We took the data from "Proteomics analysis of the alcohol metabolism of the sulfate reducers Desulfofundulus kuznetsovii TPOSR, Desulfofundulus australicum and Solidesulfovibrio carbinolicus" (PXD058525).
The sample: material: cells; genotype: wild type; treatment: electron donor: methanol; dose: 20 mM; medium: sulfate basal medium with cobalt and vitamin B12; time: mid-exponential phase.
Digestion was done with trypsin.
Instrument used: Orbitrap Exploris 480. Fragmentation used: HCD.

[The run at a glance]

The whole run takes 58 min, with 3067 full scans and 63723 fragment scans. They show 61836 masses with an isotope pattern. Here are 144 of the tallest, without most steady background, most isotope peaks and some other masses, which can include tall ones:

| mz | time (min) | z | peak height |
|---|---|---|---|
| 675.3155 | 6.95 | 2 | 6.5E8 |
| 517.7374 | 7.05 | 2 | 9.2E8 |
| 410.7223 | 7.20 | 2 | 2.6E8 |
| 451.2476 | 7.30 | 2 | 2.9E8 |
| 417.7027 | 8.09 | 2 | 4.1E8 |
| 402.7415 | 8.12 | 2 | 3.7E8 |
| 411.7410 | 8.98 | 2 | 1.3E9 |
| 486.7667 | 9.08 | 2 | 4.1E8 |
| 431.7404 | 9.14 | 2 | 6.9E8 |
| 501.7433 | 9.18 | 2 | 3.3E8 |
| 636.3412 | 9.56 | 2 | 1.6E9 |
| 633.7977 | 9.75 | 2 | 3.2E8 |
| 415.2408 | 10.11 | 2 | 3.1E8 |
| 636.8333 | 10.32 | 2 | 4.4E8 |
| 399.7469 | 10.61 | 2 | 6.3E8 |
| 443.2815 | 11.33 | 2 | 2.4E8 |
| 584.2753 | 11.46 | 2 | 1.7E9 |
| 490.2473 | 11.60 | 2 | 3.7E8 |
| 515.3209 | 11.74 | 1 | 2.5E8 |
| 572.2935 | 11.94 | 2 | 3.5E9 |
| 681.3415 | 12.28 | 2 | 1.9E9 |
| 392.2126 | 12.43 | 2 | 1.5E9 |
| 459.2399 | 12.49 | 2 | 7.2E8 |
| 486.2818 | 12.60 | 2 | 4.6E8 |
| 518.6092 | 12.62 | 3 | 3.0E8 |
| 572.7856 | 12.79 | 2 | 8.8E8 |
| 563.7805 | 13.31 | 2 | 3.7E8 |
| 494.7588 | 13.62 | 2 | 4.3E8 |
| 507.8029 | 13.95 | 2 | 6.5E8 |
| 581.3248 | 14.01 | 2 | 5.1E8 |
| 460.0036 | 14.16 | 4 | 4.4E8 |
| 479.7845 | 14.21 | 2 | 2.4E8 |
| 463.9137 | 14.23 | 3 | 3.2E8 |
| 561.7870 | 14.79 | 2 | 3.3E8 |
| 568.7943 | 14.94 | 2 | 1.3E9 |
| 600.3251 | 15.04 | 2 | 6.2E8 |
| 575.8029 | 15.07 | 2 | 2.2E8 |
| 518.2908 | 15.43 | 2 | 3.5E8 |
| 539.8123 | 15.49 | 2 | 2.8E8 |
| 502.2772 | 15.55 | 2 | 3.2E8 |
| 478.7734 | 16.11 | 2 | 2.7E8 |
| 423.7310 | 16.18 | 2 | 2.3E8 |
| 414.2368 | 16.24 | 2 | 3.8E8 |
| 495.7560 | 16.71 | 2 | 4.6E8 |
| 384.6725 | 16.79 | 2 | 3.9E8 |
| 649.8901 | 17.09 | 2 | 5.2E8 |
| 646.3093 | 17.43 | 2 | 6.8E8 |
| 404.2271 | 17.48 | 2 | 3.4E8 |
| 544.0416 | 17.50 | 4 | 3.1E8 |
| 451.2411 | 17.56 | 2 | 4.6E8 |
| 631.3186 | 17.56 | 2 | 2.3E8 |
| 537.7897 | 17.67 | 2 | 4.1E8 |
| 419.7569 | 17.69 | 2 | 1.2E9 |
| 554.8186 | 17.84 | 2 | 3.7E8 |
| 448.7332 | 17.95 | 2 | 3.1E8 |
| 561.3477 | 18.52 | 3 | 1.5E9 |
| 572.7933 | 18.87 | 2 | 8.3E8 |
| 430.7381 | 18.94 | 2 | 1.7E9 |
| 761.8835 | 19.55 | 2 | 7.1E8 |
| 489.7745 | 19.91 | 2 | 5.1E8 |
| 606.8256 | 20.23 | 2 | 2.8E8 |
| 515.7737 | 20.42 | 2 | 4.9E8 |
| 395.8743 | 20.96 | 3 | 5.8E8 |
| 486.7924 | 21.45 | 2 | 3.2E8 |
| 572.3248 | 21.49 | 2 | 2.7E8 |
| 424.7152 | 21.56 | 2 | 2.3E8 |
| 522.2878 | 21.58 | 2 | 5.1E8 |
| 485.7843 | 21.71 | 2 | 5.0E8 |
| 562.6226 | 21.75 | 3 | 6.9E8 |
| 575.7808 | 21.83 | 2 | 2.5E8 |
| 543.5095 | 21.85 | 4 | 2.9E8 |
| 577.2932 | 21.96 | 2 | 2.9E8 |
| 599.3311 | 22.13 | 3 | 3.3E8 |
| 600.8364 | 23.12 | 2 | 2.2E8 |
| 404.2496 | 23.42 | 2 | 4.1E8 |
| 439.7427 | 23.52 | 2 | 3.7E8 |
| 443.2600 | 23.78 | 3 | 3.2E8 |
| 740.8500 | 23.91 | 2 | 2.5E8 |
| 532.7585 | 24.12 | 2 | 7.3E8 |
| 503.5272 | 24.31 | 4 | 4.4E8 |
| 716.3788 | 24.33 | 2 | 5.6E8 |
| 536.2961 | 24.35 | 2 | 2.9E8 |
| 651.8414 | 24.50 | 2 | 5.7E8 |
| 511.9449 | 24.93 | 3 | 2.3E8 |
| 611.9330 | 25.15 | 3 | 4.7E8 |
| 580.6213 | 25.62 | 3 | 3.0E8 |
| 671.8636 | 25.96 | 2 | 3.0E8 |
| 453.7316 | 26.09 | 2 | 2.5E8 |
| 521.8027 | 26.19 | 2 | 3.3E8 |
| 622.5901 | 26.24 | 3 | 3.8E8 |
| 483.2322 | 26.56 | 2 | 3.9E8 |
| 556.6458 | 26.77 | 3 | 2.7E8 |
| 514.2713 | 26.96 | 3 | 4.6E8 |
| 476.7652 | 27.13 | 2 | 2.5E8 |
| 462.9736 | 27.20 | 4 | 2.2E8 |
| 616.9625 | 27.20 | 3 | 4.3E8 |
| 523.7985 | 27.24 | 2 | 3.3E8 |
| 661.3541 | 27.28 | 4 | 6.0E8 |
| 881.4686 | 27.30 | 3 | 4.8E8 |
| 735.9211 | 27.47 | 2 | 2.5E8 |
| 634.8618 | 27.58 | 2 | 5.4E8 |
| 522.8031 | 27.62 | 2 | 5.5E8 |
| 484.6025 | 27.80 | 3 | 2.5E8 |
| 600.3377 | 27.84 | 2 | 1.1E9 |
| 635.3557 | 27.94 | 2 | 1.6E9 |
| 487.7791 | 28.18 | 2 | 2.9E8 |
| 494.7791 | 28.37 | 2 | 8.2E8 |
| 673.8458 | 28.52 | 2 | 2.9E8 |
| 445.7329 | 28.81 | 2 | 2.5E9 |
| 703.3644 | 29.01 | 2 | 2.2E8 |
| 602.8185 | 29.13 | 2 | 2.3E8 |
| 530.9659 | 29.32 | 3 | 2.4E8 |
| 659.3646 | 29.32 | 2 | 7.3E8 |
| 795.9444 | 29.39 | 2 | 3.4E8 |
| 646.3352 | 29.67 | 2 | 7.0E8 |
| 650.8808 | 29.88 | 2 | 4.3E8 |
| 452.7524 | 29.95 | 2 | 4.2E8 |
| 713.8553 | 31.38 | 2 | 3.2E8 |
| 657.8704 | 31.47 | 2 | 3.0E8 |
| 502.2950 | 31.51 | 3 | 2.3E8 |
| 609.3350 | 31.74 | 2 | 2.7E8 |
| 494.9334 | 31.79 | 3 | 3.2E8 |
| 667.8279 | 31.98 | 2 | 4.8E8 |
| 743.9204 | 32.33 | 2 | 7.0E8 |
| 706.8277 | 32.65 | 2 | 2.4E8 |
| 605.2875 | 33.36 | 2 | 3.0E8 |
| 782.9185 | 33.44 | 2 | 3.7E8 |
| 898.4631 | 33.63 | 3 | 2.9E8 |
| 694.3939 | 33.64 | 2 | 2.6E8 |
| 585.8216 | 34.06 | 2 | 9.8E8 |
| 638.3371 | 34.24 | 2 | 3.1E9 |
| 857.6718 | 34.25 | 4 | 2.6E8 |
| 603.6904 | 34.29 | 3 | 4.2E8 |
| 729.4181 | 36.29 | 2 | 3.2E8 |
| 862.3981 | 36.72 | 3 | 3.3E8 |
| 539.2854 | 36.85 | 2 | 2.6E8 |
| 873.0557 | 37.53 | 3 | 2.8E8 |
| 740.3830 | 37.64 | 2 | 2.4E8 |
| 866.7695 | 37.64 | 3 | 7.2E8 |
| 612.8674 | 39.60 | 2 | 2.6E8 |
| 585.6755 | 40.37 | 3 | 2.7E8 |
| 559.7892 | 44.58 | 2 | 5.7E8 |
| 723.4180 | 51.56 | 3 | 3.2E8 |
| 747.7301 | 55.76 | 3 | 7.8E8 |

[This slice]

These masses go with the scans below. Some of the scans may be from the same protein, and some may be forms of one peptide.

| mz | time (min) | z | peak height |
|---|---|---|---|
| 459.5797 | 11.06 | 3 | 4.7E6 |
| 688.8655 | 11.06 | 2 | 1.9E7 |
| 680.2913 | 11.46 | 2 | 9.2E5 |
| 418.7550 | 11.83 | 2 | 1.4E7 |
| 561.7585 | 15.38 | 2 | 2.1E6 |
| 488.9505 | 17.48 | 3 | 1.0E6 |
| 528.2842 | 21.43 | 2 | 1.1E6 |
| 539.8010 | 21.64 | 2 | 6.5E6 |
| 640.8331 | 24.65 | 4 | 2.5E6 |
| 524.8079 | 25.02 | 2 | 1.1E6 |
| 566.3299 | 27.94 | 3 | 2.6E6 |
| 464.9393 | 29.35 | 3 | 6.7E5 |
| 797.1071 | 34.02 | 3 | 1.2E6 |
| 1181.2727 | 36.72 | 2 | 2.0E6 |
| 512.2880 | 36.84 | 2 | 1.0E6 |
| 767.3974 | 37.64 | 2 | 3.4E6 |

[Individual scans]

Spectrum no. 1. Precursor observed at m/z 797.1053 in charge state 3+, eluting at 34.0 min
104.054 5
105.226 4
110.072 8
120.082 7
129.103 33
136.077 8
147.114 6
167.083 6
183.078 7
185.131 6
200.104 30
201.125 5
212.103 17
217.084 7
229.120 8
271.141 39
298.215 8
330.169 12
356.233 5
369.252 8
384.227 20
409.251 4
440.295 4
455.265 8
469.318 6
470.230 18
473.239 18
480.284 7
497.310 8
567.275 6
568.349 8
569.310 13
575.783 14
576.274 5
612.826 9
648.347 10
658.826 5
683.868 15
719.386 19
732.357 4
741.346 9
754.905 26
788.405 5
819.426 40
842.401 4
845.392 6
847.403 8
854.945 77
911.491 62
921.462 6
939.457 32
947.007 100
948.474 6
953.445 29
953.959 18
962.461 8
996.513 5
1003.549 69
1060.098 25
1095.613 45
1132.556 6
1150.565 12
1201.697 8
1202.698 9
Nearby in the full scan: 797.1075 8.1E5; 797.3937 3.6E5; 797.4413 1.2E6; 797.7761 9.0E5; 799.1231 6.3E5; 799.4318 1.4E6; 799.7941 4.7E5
Sequence: AQALLALAEAAAASPGRPATGPQTR, 0.99
From: Glycosyltransferase family 1 protein (C3Y92_03650, A0A4P6HHW9, Solidesulfovibrio carbinolicus)
Fragment matches: 183.078 (b2-NH3), 185.131 (int AL), 200.104 (b2), 271.141 (b3), 298.215 (int ALL), 356.233 (a4), 369.252 (int ALLA), 384.227 (b4), 469.318 (a5), 480.284 (b5-NH3), 497.310 (b5), 568.349 (b6), 569.310 (y11^2), 612.826 (y12^2), 648.347 (y13^2), 683.868 (y14^2), 719.386 (y15^2), 754.905 (y16^2), 819.426 (y17^2), 854.945 (y18^2), 911.491 (y19^2), 947.007 (y20^2), 1003.549 (y21^2), 1060.098 (y22^2), 1095.613 (y23^2)

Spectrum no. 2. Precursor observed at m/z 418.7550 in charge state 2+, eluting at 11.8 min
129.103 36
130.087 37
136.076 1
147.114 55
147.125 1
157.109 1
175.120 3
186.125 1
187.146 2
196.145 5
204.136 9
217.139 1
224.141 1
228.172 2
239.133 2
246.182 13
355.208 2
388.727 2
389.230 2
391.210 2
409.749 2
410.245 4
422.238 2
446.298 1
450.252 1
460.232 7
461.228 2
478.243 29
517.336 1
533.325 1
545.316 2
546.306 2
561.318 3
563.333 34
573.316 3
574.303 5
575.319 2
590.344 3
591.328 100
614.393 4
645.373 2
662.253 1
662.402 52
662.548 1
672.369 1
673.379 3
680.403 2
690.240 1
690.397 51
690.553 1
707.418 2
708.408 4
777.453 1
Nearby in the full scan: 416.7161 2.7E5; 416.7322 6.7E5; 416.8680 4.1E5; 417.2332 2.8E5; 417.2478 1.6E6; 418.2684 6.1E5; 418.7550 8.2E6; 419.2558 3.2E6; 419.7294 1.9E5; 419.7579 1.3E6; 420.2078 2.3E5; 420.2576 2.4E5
Sequence: RYASLVK, 0.99
From: Dihydroxy-acid dehydratase (ilvD, A0A4P6HF65, Solidesulfovibrio carbinolicus)
Fragment matches: 129.103 (y1-H2O), 130.087 (y1-NH3), 136.076 (immonium Y), 147.114 (y1), 228.172 (y2-H2O), 246.182 (y2), 391.210 (b3), 409.749 (precursor-H2O^2), 410.245 (precursor-NH3^2), 446.298 (y4), 450.252 (a4), 460.232 (b4-H2O), 478.243 (b4), 517.336 (y5), 563.333 (a5), 573.316 (b5-H2O), 574.303 (b5-NH3), 591.328 (b5), 662.402 (a6), 680.403 (y6), 690.397 (b6)

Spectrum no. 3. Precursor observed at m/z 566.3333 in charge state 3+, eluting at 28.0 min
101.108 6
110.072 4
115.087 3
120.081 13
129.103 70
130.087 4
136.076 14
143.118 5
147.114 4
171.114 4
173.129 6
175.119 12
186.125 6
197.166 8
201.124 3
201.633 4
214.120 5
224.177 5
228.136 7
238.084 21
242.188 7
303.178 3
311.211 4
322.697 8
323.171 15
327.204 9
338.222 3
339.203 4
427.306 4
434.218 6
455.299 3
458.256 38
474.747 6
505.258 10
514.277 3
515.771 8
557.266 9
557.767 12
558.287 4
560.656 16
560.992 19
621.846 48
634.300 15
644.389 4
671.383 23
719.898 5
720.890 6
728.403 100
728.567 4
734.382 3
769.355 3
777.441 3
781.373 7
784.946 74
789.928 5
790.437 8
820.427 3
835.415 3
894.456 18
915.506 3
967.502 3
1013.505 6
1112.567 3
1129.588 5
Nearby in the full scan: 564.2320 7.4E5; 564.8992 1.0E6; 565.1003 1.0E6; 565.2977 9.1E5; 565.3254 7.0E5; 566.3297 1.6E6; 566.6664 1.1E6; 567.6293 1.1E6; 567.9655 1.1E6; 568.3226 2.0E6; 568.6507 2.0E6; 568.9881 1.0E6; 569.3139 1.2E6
Sequence: KLNVLVDAAELEARR, 0.99
From: Dihydroxy-acid dehydratase (ilvD, A0A4P6HF65, Solidesulfovibrio carbinolicus)
Fragment matches: 101.108 (a1), 175.119 (y1), 186.125 (int NV-CO), 201.633 (y3^2), 214.120 (int NV), 224.177 (b2-H2O), 228.136 (int LN), 242.188 (b2), 322.697 (y5^2), 327.204 (int LNV), 338.222 (b3-H2O), 339.203 (b3-NH3), 427.306 (a4), 455.299 (b4), 458.256 (y8^2), 514.277 (y4-NH3), 515.771 (y9^2), 560.656 (precursor-NH3^3), 560.992 (precursor-NH3^3 isotope), 621.846 (y11^2), 644.389 (y5), 671.383 (y12^2), 719.898 (y13-NH3^2), 728.403 (y13^2), 784.946 (y14^2), 915.506 (y8), 1013.505 (y9-NH3), 1112.567 (y10-NH3)

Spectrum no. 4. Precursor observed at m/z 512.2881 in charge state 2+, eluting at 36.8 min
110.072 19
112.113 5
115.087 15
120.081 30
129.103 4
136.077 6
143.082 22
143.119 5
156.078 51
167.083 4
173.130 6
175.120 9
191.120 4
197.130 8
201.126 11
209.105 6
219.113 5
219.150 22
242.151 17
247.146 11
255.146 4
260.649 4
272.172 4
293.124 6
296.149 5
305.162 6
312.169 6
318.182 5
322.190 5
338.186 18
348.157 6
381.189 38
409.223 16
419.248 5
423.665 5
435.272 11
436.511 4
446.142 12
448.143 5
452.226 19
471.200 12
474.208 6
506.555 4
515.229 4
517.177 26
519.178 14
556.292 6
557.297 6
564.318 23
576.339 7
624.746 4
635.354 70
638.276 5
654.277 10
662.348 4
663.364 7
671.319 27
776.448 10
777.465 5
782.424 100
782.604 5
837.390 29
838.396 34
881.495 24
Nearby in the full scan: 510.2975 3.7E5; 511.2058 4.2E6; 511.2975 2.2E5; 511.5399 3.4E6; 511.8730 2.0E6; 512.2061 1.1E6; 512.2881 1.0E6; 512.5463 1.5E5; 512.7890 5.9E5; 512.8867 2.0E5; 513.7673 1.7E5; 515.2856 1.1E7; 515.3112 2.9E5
Sequence: AAVFAEIFR, 0.99
From: Arsenite methyltransferase (C3Y92_19050, A0A4P6HPJ3, Solidesulfovibrio carbinolicus)
Fragment matches: 115.087 (a2), 120.081 (immonium F), 143.082 (b2), 175.120 (y1), 242.151 (b3), 305.162 (y2-NH3), 318.182 (y5^2), 322.190 (y2), 348.157 (int FAE), 435.272 (y3), 564.318 (y4), 635.354 (y5), 782.424 (y6), 881.495 (y7)

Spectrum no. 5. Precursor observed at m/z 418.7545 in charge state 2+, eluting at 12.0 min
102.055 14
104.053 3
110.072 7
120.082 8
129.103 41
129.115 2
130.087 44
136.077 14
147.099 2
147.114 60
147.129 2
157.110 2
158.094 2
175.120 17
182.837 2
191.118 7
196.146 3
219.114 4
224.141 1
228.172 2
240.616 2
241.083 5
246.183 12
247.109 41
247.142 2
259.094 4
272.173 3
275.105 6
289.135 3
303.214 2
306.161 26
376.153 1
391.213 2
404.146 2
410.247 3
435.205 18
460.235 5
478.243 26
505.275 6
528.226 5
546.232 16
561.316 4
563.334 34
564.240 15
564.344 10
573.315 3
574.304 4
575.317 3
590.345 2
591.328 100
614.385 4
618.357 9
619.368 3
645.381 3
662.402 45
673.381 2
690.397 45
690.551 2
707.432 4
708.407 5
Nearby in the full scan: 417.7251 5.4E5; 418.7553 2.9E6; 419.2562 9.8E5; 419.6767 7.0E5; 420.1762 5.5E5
The same precursor as scan 2 and at about the same time. Shared peaks include scan 2's b3, b4, b5, b6, y1 and y2.
Sequence: RYASLVK, 0.90
From: Dihydroxy-acid dehydratase (ilvD, A0A4P6HF65, Solidesulfovibrio carbinolicus)
Fragment matches: 129.103 (y1-H2O), 129.115 (a1), 130.087 (y1-NH3), 136.077 (immonium Y), 147.114 (y1), 228.172 (y2-H2O), 246.183 (y2), 391.213 (b3), 460.235 (b4-H2O), 478.243 (b4), 563.334 (a5), 573.315 (b5-H2O), 574.304 (b5-NH3), 591.328 (b5), 662.402 (a6), 690.397 (b6)

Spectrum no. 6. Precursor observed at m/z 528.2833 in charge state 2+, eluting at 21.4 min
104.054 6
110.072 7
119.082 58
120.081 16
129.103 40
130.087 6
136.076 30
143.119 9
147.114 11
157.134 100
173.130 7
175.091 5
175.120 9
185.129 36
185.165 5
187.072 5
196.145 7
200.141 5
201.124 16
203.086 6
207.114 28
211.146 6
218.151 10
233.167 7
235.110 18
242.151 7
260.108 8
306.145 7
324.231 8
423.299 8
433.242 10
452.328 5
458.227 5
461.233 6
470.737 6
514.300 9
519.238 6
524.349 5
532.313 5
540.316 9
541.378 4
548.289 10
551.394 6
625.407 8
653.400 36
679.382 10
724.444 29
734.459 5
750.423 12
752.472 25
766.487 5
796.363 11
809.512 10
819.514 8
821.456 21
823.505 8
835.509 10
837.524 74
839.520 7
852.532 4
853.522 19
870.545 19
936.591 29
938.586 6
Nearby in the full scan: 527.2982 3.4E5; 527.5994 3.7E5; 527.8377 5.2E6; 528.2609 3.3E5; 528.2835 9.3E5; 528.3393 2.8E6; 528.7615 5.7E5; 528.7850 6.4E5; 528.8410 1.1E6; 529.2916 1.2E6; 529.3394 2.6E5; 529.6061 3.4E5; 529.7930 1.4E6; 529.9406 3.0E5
Sequence: AYAAFVGATGK, 0.99
From: Glycosyltransferase family 1 protein (C3Y92_03650, A0A4P6HHW9, Solidesulfovibrio carbinolicus)
Fragment matches: 120.081 (immonium F), 129.103 (y1-H2O), 130.087 (y1-NH3), 136.076 (immonium Y), 147.114 (y1), 207.114 (a2), 235.110 (b2), 306.145 (b3), 433.242 (y5), 514.300 (y6-H2O), 532.313 (y6), 679.382 (y7), 750.423 (y8), 821.456 (y9)

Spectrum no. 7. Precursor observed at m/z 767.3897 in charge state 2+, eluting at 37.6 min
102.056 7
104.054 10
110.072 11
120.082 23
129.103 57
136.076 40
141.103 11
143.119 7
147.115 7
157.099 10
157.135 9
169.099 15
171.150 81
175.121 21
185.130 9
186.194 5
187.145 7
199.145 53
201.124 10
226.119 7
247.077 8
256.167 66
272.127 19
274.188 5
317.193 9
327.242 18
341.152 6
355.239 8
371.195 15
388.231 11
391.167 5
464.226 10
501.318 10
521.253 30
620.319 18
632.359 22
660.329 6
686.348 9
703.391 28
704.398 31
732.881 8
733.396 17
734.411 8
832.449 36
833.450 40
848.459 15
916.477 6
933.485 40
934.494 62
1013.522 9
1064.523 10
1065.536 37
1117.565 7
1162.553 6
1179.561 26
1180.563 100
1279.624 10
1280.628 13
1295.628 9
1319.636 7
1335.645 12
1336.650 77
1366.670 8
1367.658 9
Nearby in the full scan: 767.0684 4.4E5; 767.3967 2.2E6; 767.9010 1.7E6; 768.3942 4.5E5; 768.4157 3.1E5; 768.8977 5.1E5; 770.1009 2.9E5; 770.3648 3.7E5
Sequence: VVGVDMTEAMLAAAR, 0.90
From: Arsenite methyltransferase (C3Y92_19050, A0A4P6HPJ3, Solidesulfovibrio carbinolicus)
Fragment matches: 102.056 (immonium E), 104.054 (immonium M), 171.150 (a2), 175.121 (y1), 199.145 (b2), 256.167 (b3), 272.127 (int GVD), 317.193 (y3), 327.242 (a4), 355.239 (b4), 371.195 (int VGVD), 388.231 (y4), 501.318 (y5), 632.359 (y6), 703.391 (y7), 832.449 (y8), 916.477 (y9-NH3), 933.485 (y9), 1064.523 (y10), 1162.553 (y11-NH3), 1179.561 (y11), 1335.645 (y13)

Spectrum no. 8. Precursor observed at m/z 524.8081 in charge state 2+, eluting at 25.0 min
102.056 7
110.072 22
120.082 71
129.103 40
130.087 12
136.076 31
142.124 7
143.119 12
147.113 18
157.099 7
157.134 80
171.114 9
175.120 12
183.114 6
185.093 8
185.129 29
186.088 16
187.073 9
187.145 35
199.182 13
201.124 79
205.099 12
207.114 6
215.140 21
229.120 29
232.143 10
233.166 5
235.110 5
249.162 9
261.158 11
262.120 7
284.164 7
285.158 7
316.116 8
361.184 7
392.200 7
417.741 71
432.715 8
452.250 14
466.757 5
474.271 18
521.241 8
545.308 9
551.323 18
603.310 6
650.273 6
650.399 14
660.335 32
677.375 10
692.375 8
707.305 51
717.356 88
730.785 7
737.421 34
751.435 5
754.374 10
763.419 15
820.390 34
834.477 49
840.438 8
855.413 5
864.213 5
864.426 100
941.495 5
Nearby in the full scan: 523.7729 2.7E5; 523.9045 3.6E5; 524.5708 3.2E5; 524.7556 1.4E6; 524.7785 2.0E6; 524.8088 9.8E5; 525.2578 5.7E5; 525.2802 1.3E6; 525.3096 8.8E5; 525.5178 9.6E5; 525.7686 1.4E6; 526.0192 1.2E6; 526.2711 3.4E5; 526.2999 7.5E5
Sequence: ITPSVVGFTK, 0.99
From: Chaperone protein DnaK (dnaK, A0A1M6AB49, Desulfofundulus thermosubterraneus)
Fragment matches: 120.082 (immonium F), 129.103 (y1-H2O), 130.087 (y1-NH3), 147.113 (y1), 187.145 (a2), 215.140 (b2), 284.164 (int PSV), 417.741 (y8^2), 452.250 (y4), 551.323 (y5), 737.421 (y7), 834.477 (y8)

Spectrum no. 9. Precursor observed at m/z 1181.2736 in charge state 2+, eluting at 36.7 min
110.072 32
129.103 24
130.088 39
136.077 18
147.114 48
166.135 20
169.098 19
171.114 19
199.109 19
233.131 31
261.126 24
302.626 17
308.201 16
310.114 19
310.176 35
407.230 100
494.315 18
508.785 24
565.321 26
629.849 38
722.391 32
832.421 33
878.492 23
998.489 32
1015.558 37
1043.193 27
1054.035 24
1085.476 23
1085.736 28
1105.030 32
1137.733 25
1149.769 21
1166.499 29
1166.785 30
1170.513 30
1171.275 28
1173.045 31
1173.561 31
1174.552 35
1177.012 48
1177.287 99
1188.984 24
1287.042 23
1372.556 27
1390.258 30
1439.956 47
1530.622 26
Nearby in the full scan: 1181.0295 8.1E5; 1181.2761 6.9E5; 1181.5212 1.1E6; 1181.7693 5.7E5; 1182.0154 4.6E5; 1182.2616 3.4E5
Sequence: no confident match

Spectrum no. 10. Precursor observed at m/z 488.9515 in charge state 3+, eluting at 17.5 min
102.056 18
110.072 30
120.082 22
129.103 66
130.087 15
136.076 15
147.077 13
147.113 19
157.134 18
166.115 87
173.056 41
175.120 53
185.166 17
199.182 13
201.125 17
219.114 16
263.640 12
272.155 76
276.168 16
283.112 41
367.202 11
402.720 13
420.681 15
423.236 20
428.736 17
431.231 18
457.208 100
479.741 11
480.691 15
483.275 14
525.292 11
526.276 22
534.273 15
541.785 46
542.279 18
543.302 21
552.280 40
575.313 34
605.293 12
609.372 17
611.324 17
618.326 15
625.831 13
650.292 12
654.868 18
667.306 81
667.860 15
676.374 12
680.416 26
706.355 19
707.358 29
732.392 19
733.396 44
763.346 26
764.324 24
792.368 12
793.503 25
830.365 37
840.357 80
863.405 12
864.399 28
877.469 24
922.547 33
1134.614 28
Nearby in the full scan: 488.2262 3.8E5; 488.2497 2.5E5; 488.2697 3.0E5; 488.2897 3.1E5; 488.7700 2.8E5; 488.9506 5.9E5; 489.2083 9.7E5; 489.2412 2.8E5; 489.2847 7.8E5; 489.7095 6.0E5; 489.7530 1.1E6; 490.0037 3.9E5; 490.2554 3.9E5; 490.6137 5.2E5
Sequence: LLRPEALEPDRR, 0.99
From: Glycosyltransferase family 1 protein (C3Y92_03650, A0A4P6HHW9, Solidesulfovibrio carbinolicus)
Fragment matches: 102.056 (immonium E), 166.115 (y2^2), 175.120 (y1), 199.182 (a2), 263.640 (y4-NH3^2), 272.155 (y4^2), 428.736 (y7^2), 483.275 (precursor-NH3^3), 525.292 (y4-H2O), 526.276 (y4-NH3), 541.785 (y9^2), 543.302 (y4), 609.372 (b5), 611.324 (y10-NH3^2), 667.860 (y11-NH3^2), 676.374 (y11^2), 680.416 (b6), 793.503 (b7), 922.547 (b8), 1134.614 (b10)

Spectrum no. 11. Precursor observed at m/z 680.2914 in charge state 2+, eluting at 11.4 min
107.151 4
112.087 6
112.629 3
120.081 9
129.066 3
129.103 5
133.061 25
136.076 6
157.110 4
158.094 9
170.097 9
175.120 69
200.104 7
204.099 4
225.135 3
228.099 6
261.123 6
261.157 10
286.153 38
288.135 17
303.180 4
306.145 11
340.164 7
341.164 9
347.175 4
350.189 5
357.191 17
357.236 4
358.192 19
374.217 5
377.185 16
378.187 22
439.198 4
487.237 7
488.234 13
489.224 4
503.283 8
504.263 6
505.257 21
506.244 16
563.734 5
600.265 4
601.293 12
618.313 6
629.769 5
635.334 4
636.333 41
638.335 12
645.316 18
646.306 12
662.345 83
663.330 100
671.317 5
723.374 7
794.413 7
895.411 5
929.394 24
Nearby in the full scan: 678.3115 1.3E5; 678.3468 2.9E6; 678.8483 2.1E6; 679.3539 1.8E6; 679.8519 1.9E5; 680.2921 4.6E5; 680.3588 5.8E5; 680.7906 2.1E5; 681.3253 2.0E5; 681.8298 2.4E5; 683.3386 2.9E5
Sequence: no confident match

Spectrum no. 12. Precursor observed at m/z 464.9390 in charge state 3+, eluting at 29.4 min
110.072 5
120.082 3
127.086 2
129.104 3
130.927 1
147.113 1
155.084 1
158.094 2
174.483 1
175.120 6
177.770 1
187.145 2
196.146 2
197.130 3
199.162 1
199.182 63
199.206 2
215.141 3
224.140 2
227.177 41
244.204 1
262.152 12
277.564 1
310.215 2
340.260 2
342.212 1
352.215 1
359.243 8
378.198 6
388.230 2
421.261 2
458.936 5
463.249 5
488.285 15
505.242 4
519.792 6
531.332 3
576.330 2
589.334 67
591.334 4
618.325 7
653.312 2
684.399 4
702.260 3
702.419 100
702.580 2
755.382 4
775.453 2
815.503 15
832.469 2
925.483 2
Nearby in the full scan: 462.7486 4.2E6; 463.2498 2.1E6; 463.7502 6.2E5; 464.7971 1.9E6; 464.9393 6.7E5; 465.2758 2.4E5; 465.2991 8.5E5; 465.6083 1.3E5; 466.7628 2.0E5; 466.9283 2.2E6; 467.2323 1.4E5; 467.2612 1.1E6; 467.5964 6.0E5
Sequence: QLILGLHLQDSR, 0.99
From: Glycosyltransferase (C3Y92_09645, A0A4P6HK03, Solidesulfovibrio carbinolicus)
Fragment matches: 110.072 (immonium H), 158.094 (y1-NH3), 175.120 (y1), 224.140 (b2-H2O), 262.152 (y2), 378.198 (y6^2), 458.936 (precursor-H2O^3), 463.249 (y8^2), 505.242 (y4), 519.792 (y9^2), 576.330 (y10^2), 618.325 (y5), 755.382 (y6), 925.483 (y8)
Probably mixed in: LLITEALR [z=2] - 227.177 (b2), 340.260 (b3), 359.243 (y3), 488.285 (y4), 589.334 (y5), 702.419 (y6), 815.503 (y7)

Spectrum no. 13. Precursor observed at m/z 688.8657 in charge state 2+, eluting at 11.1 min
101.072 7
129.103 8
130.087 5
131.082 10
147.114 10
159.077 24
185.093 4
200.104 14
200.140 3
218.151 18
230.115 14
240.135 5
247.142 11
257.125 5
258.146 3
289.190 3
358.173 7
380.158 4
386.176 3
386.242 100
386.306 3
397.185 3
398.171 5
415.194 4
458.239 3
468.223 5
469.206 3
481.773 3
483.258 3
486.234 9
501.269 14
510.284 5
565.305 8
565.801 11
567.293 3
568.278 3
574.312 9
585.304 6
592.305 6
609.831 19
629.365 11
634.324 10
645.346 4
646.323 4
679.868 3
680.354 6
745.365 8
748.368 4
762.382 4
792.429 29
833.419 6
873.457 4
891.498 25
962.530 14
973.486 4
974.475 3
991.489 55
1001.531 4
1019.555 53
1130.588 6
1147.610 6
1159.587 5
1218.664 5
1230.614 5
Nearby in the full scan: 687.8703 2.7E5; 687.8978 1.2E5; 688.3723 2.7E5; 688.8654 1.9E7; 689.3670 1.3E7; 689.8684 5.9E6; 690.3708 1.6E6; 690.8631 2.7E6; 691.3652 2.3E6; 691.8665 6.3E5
Sequence: SAAQGAVYKDPAAK, 0.99
From: Dihydroxy-acid dehydratase (ilvD, A0A4P6HF65, Solidesulfovibrio carbinolicus)
Fragment matches: 101.072 (immonium Q), 129.103 (y1-H2O), 130.087 (y1-NH3), 131.082 (a2), 147.114 (y1), 159.077 (b2), 200.104 (int AQ), 200.140 (y2-H2O), 218.151 (y2), 230.115 (b3), 240.135 (int PAA), 257.125 (int AQG), 289.190 (y3), 358.173 (b4), 386.242 (y4), 397.185 (b5-H2O), 398.171 (b5-NH3), 415.194 (b5), 458.239 (a6), 468.223 (b6-H2O), 469.206 (b6-NH3), 481.773 (y9^2), 483.258 (y5-H2O), 486.234 (b6), 501.269 (y5), 510.284 (y10^2), 565.305 (y11-H2O^2), 565.801 (y11-NH3^2), 567.293 (b7-H2O), 568.278 (b7-NH3), 574.312 (y11^2), 585.304 (b7), 609.831 (y12^2), 629.365 (y6), 645.346 (y13^2), 679.868 (precursor-H2O^2), 680.354 (precursor-NH3^2), 748.368 (b8), 792.429 (y7), 891.498 (y8), 962.530 (y9), 973.486 (b10-H2O), 974.475 (b10-NH3), 991.489 (b10), 1019.555 (y10), 1130.588 (y11-NH3), 1147.610 (y11), 1159.587 (b12), 1218.664 (y12), 1230.614 (b13)

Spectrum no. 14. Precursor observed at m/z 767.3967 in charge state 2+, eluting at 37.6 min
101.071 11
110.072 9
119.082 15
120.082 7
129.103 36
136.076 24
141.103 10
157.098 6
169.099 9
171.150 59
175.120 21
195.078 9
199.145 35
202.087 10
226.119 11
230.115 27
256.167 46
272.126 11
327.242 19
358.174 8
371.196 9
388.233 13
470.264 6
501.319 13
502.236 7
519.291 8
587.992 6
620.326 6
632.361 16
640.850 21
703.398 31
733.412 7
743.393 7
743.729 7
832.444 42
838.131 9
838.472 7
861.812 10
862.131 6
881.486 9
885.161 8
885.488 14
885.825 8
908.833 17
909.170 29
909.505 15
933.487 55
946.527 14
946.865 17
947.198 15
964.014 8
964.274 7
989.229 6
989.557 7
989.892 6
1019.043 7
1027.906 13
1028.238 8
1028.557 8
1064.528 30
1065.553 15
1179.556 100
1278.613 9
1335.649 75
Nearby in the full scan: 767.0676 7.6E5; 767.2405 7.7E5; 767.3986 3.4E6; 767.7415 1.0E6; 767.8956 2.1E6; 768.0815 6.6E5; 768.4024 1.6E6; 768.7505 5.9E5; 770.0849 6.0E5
The same precursor as scan 7 and at about the same time. Recurring here: scan 7's y5, y6, y7, y8, y9, y10, y11 and y13.
Sequence: VVGVDMTEAMLAAAR, 0.99
From: Arsenite methyltransferase (C3Y92_19050, A0A4P6HPJ3, Solidesulfovibrio carbinolicus)
Fragment matches: 129.103 (int VG-CO), 157.098 (int VG), 171.150 (a2), 175.120 (y1), 199.145 (b2), 256.167 (b3), 272.126 (int GVD), 371.196 (int VGVD), 388.233 (y4), 470.264 (b5), 501.319 (y5), 632.361 (y6), 703.398 (y7), 832.444 (y8), 933.487 (y9), 1064.528 (y10), 1179.556 (y11), 1335.649 (y13)

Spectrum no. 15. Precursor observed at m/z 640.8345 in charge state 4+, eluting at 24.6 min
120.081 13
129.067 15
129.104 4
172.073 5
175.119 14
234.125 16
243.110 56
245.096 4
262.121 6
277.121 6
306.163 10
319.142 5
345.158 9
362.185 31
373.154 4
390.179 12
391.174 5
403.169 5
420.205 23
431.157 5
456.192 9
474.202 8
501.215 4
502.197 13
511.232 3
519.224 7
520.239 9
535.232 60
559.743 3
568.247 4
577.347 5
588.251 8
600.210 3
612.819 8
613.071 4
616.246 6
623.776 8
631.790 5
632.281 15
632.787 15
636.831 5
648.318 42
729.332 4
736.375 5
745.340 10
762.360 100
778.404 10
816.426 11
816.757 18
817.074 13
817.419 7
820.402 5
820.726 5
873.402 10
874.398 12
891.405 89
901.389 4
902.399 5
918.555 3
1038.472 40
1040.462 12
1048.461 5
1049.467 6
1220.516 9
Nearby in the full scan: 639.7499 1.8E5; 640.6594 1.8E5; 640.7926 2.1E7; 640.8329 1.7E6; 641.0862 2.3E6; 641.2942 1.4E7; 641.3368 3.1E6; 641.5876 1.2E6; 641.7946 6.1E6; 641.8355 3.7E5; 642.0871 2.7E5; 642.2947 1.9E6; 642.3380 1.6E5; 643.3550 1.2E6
Sequence: no reliable match
Seems to contain ions of: AGNFENLDNMR [z=2] - 129.067 (b2), 175.119 (y1), 243.110 (b3), 390.179 (b4), 420.205 (y3), 519.224 (b5), 535.232 (y4), 648.318 (y5), 762.360 (y6), 1038.472 (y8)

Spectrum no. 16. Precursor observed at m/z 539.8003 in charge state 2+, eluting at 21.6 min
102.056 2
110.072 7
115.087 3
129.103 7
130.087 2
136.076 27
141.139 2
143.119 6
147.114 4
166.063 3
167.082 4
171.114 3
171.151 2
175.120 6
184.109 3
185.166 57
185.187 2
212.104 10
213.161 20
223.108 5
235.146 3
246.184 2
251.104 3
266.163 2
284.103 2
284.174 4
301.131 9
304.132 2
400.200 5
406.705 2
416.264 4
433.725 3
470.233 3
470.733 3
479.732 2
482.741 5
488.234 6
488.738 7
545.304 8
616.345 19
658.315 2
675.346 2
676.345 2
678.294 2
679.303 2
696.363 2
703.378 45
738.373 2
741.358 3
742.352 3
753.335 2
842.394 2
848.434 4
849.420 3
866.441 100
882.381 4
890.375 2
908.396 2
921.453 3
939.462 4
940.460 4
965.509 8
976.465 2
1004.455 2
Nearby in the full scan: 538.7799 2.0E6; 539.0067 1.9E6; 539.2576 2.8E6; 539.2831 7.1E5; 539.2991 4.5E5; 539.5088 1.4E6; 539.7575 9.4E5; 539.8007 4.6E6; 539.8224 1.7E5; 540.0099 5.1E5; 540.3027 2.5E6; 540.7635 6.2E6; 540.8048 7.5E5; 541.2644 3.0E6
Sequence: LVYSAEQLR, 0.99
From: Arsenite methyltransferase (C3Y92_19050, A0A4P6HPJ3, Solidesulfovibrio carbinolicus)
Fragment matches: 102.056 (immonium E), 136.076 (immonium Y), 175.120 (y1), 185.166 (a2), 213.161 (b2), 223.108 (int YS-CO), 251.104 (int YS), 416.264 (y3), 433.725 (y7^2), 545.304 (y4), 616.345 (y5), 703.378 (y6), 848.434 (y7-H2O), 849.420 (y7-NH3), 866.441 (y7), 965.509 (y8)

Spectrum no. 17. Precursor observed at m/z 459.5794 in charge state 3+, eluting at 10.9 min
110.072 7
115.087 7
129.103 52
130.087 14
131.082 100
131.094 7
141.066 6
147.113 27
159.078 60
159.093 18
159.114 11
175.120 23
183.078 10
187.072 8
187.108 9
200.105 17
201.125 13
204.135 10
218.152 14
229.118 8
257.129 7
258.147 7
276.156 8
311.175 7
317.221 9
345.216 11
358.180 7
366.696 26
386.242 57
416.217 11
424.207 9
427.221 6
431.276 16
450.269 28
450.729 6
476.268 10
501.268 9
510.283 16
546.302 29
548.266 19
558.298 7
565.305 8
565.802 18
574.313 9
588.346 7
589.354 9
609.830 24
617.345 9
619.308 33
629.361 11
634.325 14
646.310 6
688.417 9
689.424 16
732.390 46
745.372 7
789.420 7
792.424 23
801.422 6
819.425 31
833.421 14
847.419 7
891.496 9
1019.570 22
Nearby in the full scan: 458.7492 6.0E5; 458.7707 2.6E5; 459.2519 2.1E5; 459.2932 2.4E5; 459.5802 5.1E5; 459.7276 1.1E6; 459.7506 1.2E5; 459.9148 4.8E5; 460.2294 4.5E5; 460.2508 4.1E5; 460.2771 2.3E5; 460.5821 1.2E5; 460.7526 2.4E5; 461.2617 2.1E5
Same neutral mass as scan 13, in a different charge state and at about the same time. Recurring here: that scan's y5, y6, y7, y8, y10, y10^2, y11^2 and y12^2.
Sequence: SAAQGAVYKDPAAK, 0.99
From: Dihydroxy-acid dehydratase (ilvD, A0A4P6HF65, Solidesulfovibrio carbinolicus)
Fragment matches: 129.103 (y1-H2O), 130.087 (y1-NH3), 131.082 (a2), 141.066 (b2-H2O), 147.113 (y1), 159.078 (b2), 200.105 (int AQ), 201.125 (y2-NH3), 218.152 (y2), 358.180 (b4), 386.242 (y4), 501.268 (y5), 510.283 (y10^2), 565.305 (y11-H2O^2), 565.802 (y11-NH3^2), 574.313 (y11^2), 609.830 (y12^2), 629.361 (y6), 792.424 (y7), 891.496 (y8), 1019.570 (y10)

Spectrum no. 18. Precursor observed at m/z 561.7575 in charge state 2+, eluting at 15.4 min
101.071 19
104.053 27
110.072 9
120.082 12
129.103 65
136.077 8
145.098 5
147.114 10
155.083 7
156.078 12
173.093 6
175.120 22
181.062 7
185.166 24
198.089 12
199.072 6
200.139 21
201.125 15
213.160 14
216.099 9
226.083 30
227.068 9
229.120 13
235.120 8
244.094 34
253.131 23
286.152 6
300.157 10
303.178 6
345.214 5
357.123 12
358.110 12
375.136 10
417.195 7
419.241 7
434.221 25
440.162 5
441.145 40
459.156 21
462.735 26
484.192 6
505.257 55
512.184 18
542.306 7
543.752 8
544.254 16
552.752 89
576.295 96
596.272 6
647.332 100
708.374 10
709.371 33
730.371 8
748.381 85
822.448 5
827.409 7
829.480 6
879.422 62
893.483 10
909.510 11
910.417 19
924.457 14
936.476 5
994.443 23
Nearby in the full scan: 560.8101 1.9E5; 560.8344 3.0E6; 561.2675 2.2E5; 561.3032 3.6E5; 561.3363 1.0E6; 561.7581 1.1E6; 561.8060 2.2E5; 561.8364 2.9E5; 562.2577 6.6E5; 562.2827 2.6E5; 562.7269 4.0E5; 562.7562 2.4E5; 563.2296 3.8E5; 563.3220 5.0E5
Sequence: QDMTAAAMQR, 0.99
From: Uncharacterized protein (C3Y92_00490, A0A4P6HQ10, Solidesulfovibrio carbinolicus)
Fragment matches: 101.071 (a1), 104.053 (immonium M), 145.098 (int TA-CO), 155.083 (int TA-H2O), 173.093 (int TA), 175.120 (y1), 216.099 (a2), 226.083 (b2-H2O), 227.068 (b2-NH3), 244.094 (b2), 286.152 (y2-NH3), 303.178 (y2), 357.123 (b3-H2O), 358.110 (b3-NH3), 375.136 (b3), 417.195 (y3-NH3), 434.221 (y3), 459.156 (b4-NH3), 505.257 (y4), 552.752 (precursor-H2O^2), 576.295 (y5), 647.332 (y6), 730.371 (y7-H2O), 748.381 (y7), 879.422 (y8), 994.443 (y9)

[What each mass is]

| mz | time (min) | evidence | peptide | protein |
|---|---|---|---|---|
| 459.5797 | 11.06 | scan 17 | SAAQGAVYKDPAAK | ilvD |
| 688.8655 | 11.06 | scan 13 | SAAQGAVYKDPAAK | ilvD |
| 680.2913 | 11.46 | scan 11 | not assigned | - |
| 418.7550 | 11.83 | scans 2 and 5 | RYASLVK | ilvD |
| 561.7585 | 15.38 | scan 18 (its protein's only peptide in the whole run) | QDMTAAAMQR | Uncharacterized protein (A0A4P6HQ10) (rests on one peptide) |
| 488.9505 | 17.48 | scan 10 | LLRPEALEPDRR | Glycosyltransferase family 1 protein (A0A4P6HHW9) |
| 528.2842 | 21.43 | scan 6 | AYAAFVGATGK | Glycosyltransferase family 1 protein (A0A4P6HHW9) |
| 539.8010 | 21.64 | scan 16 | LVYSAEQLR | Arsenite methyltransferase (A0A4P6HPJ3) |
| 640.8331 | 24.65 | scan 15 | not assigned | - |
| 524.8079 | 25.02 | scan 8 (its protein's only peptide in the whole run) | ITPSVVGFTK | dnaK (rests on one peptide) |
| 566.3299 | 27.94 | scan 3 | KLNVLVDAAELEARR | ilvD |
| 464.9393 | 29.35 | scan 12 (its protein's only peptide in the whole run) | QLILGLHLQDSR | Glycosyltransferase (A0A4P6HK03) (rests on one peptide) |
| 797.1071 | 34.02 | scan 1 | AQALLALAEAAAASPGRPATGPQTR | Glycosyltransferase family 1 protein (A0A4P6HHW9) |
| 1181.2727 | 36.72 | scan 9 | not assigned | - |
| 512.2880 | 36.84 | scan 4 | AAVFAEIFR | Arsenite methyltransferase (A0A4P6HPJ3) |
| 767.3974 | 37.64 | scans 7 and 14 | VVGVDMTEAMLAAAR | Arsenite methyltransferase (A0A4P6HPJ3) |

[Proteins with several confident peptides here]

- Scans 1, 6 and 10: 3 peptides of Glycosyltransferase family 1 protein (C3Y92_03650, A0A4P6HHW9, Solidesulfovibrio carbinolicus). These scans cover residues 312-336, 428-438 and 490-501 of its 601 residues.
- Scans 2, 3, 5, 13 and 17: 3 peptides of Dihydroxy-acid dehydratase (ilvD, A0A4P6HF65, Solidesulfovibrio carbinolicus). These scans cover residues 507-521 and 538-558 of its 558 residues.
- Scans 4, 7, 14 and 16: 3 peptides of Arsenite methyltransferase (C3Y92_19050, A0A4P6HPJ3, Solidesulfovibrio carbinolicus). These scans cover residues 105-119, 164-172 and 232-240 of its 278 residues.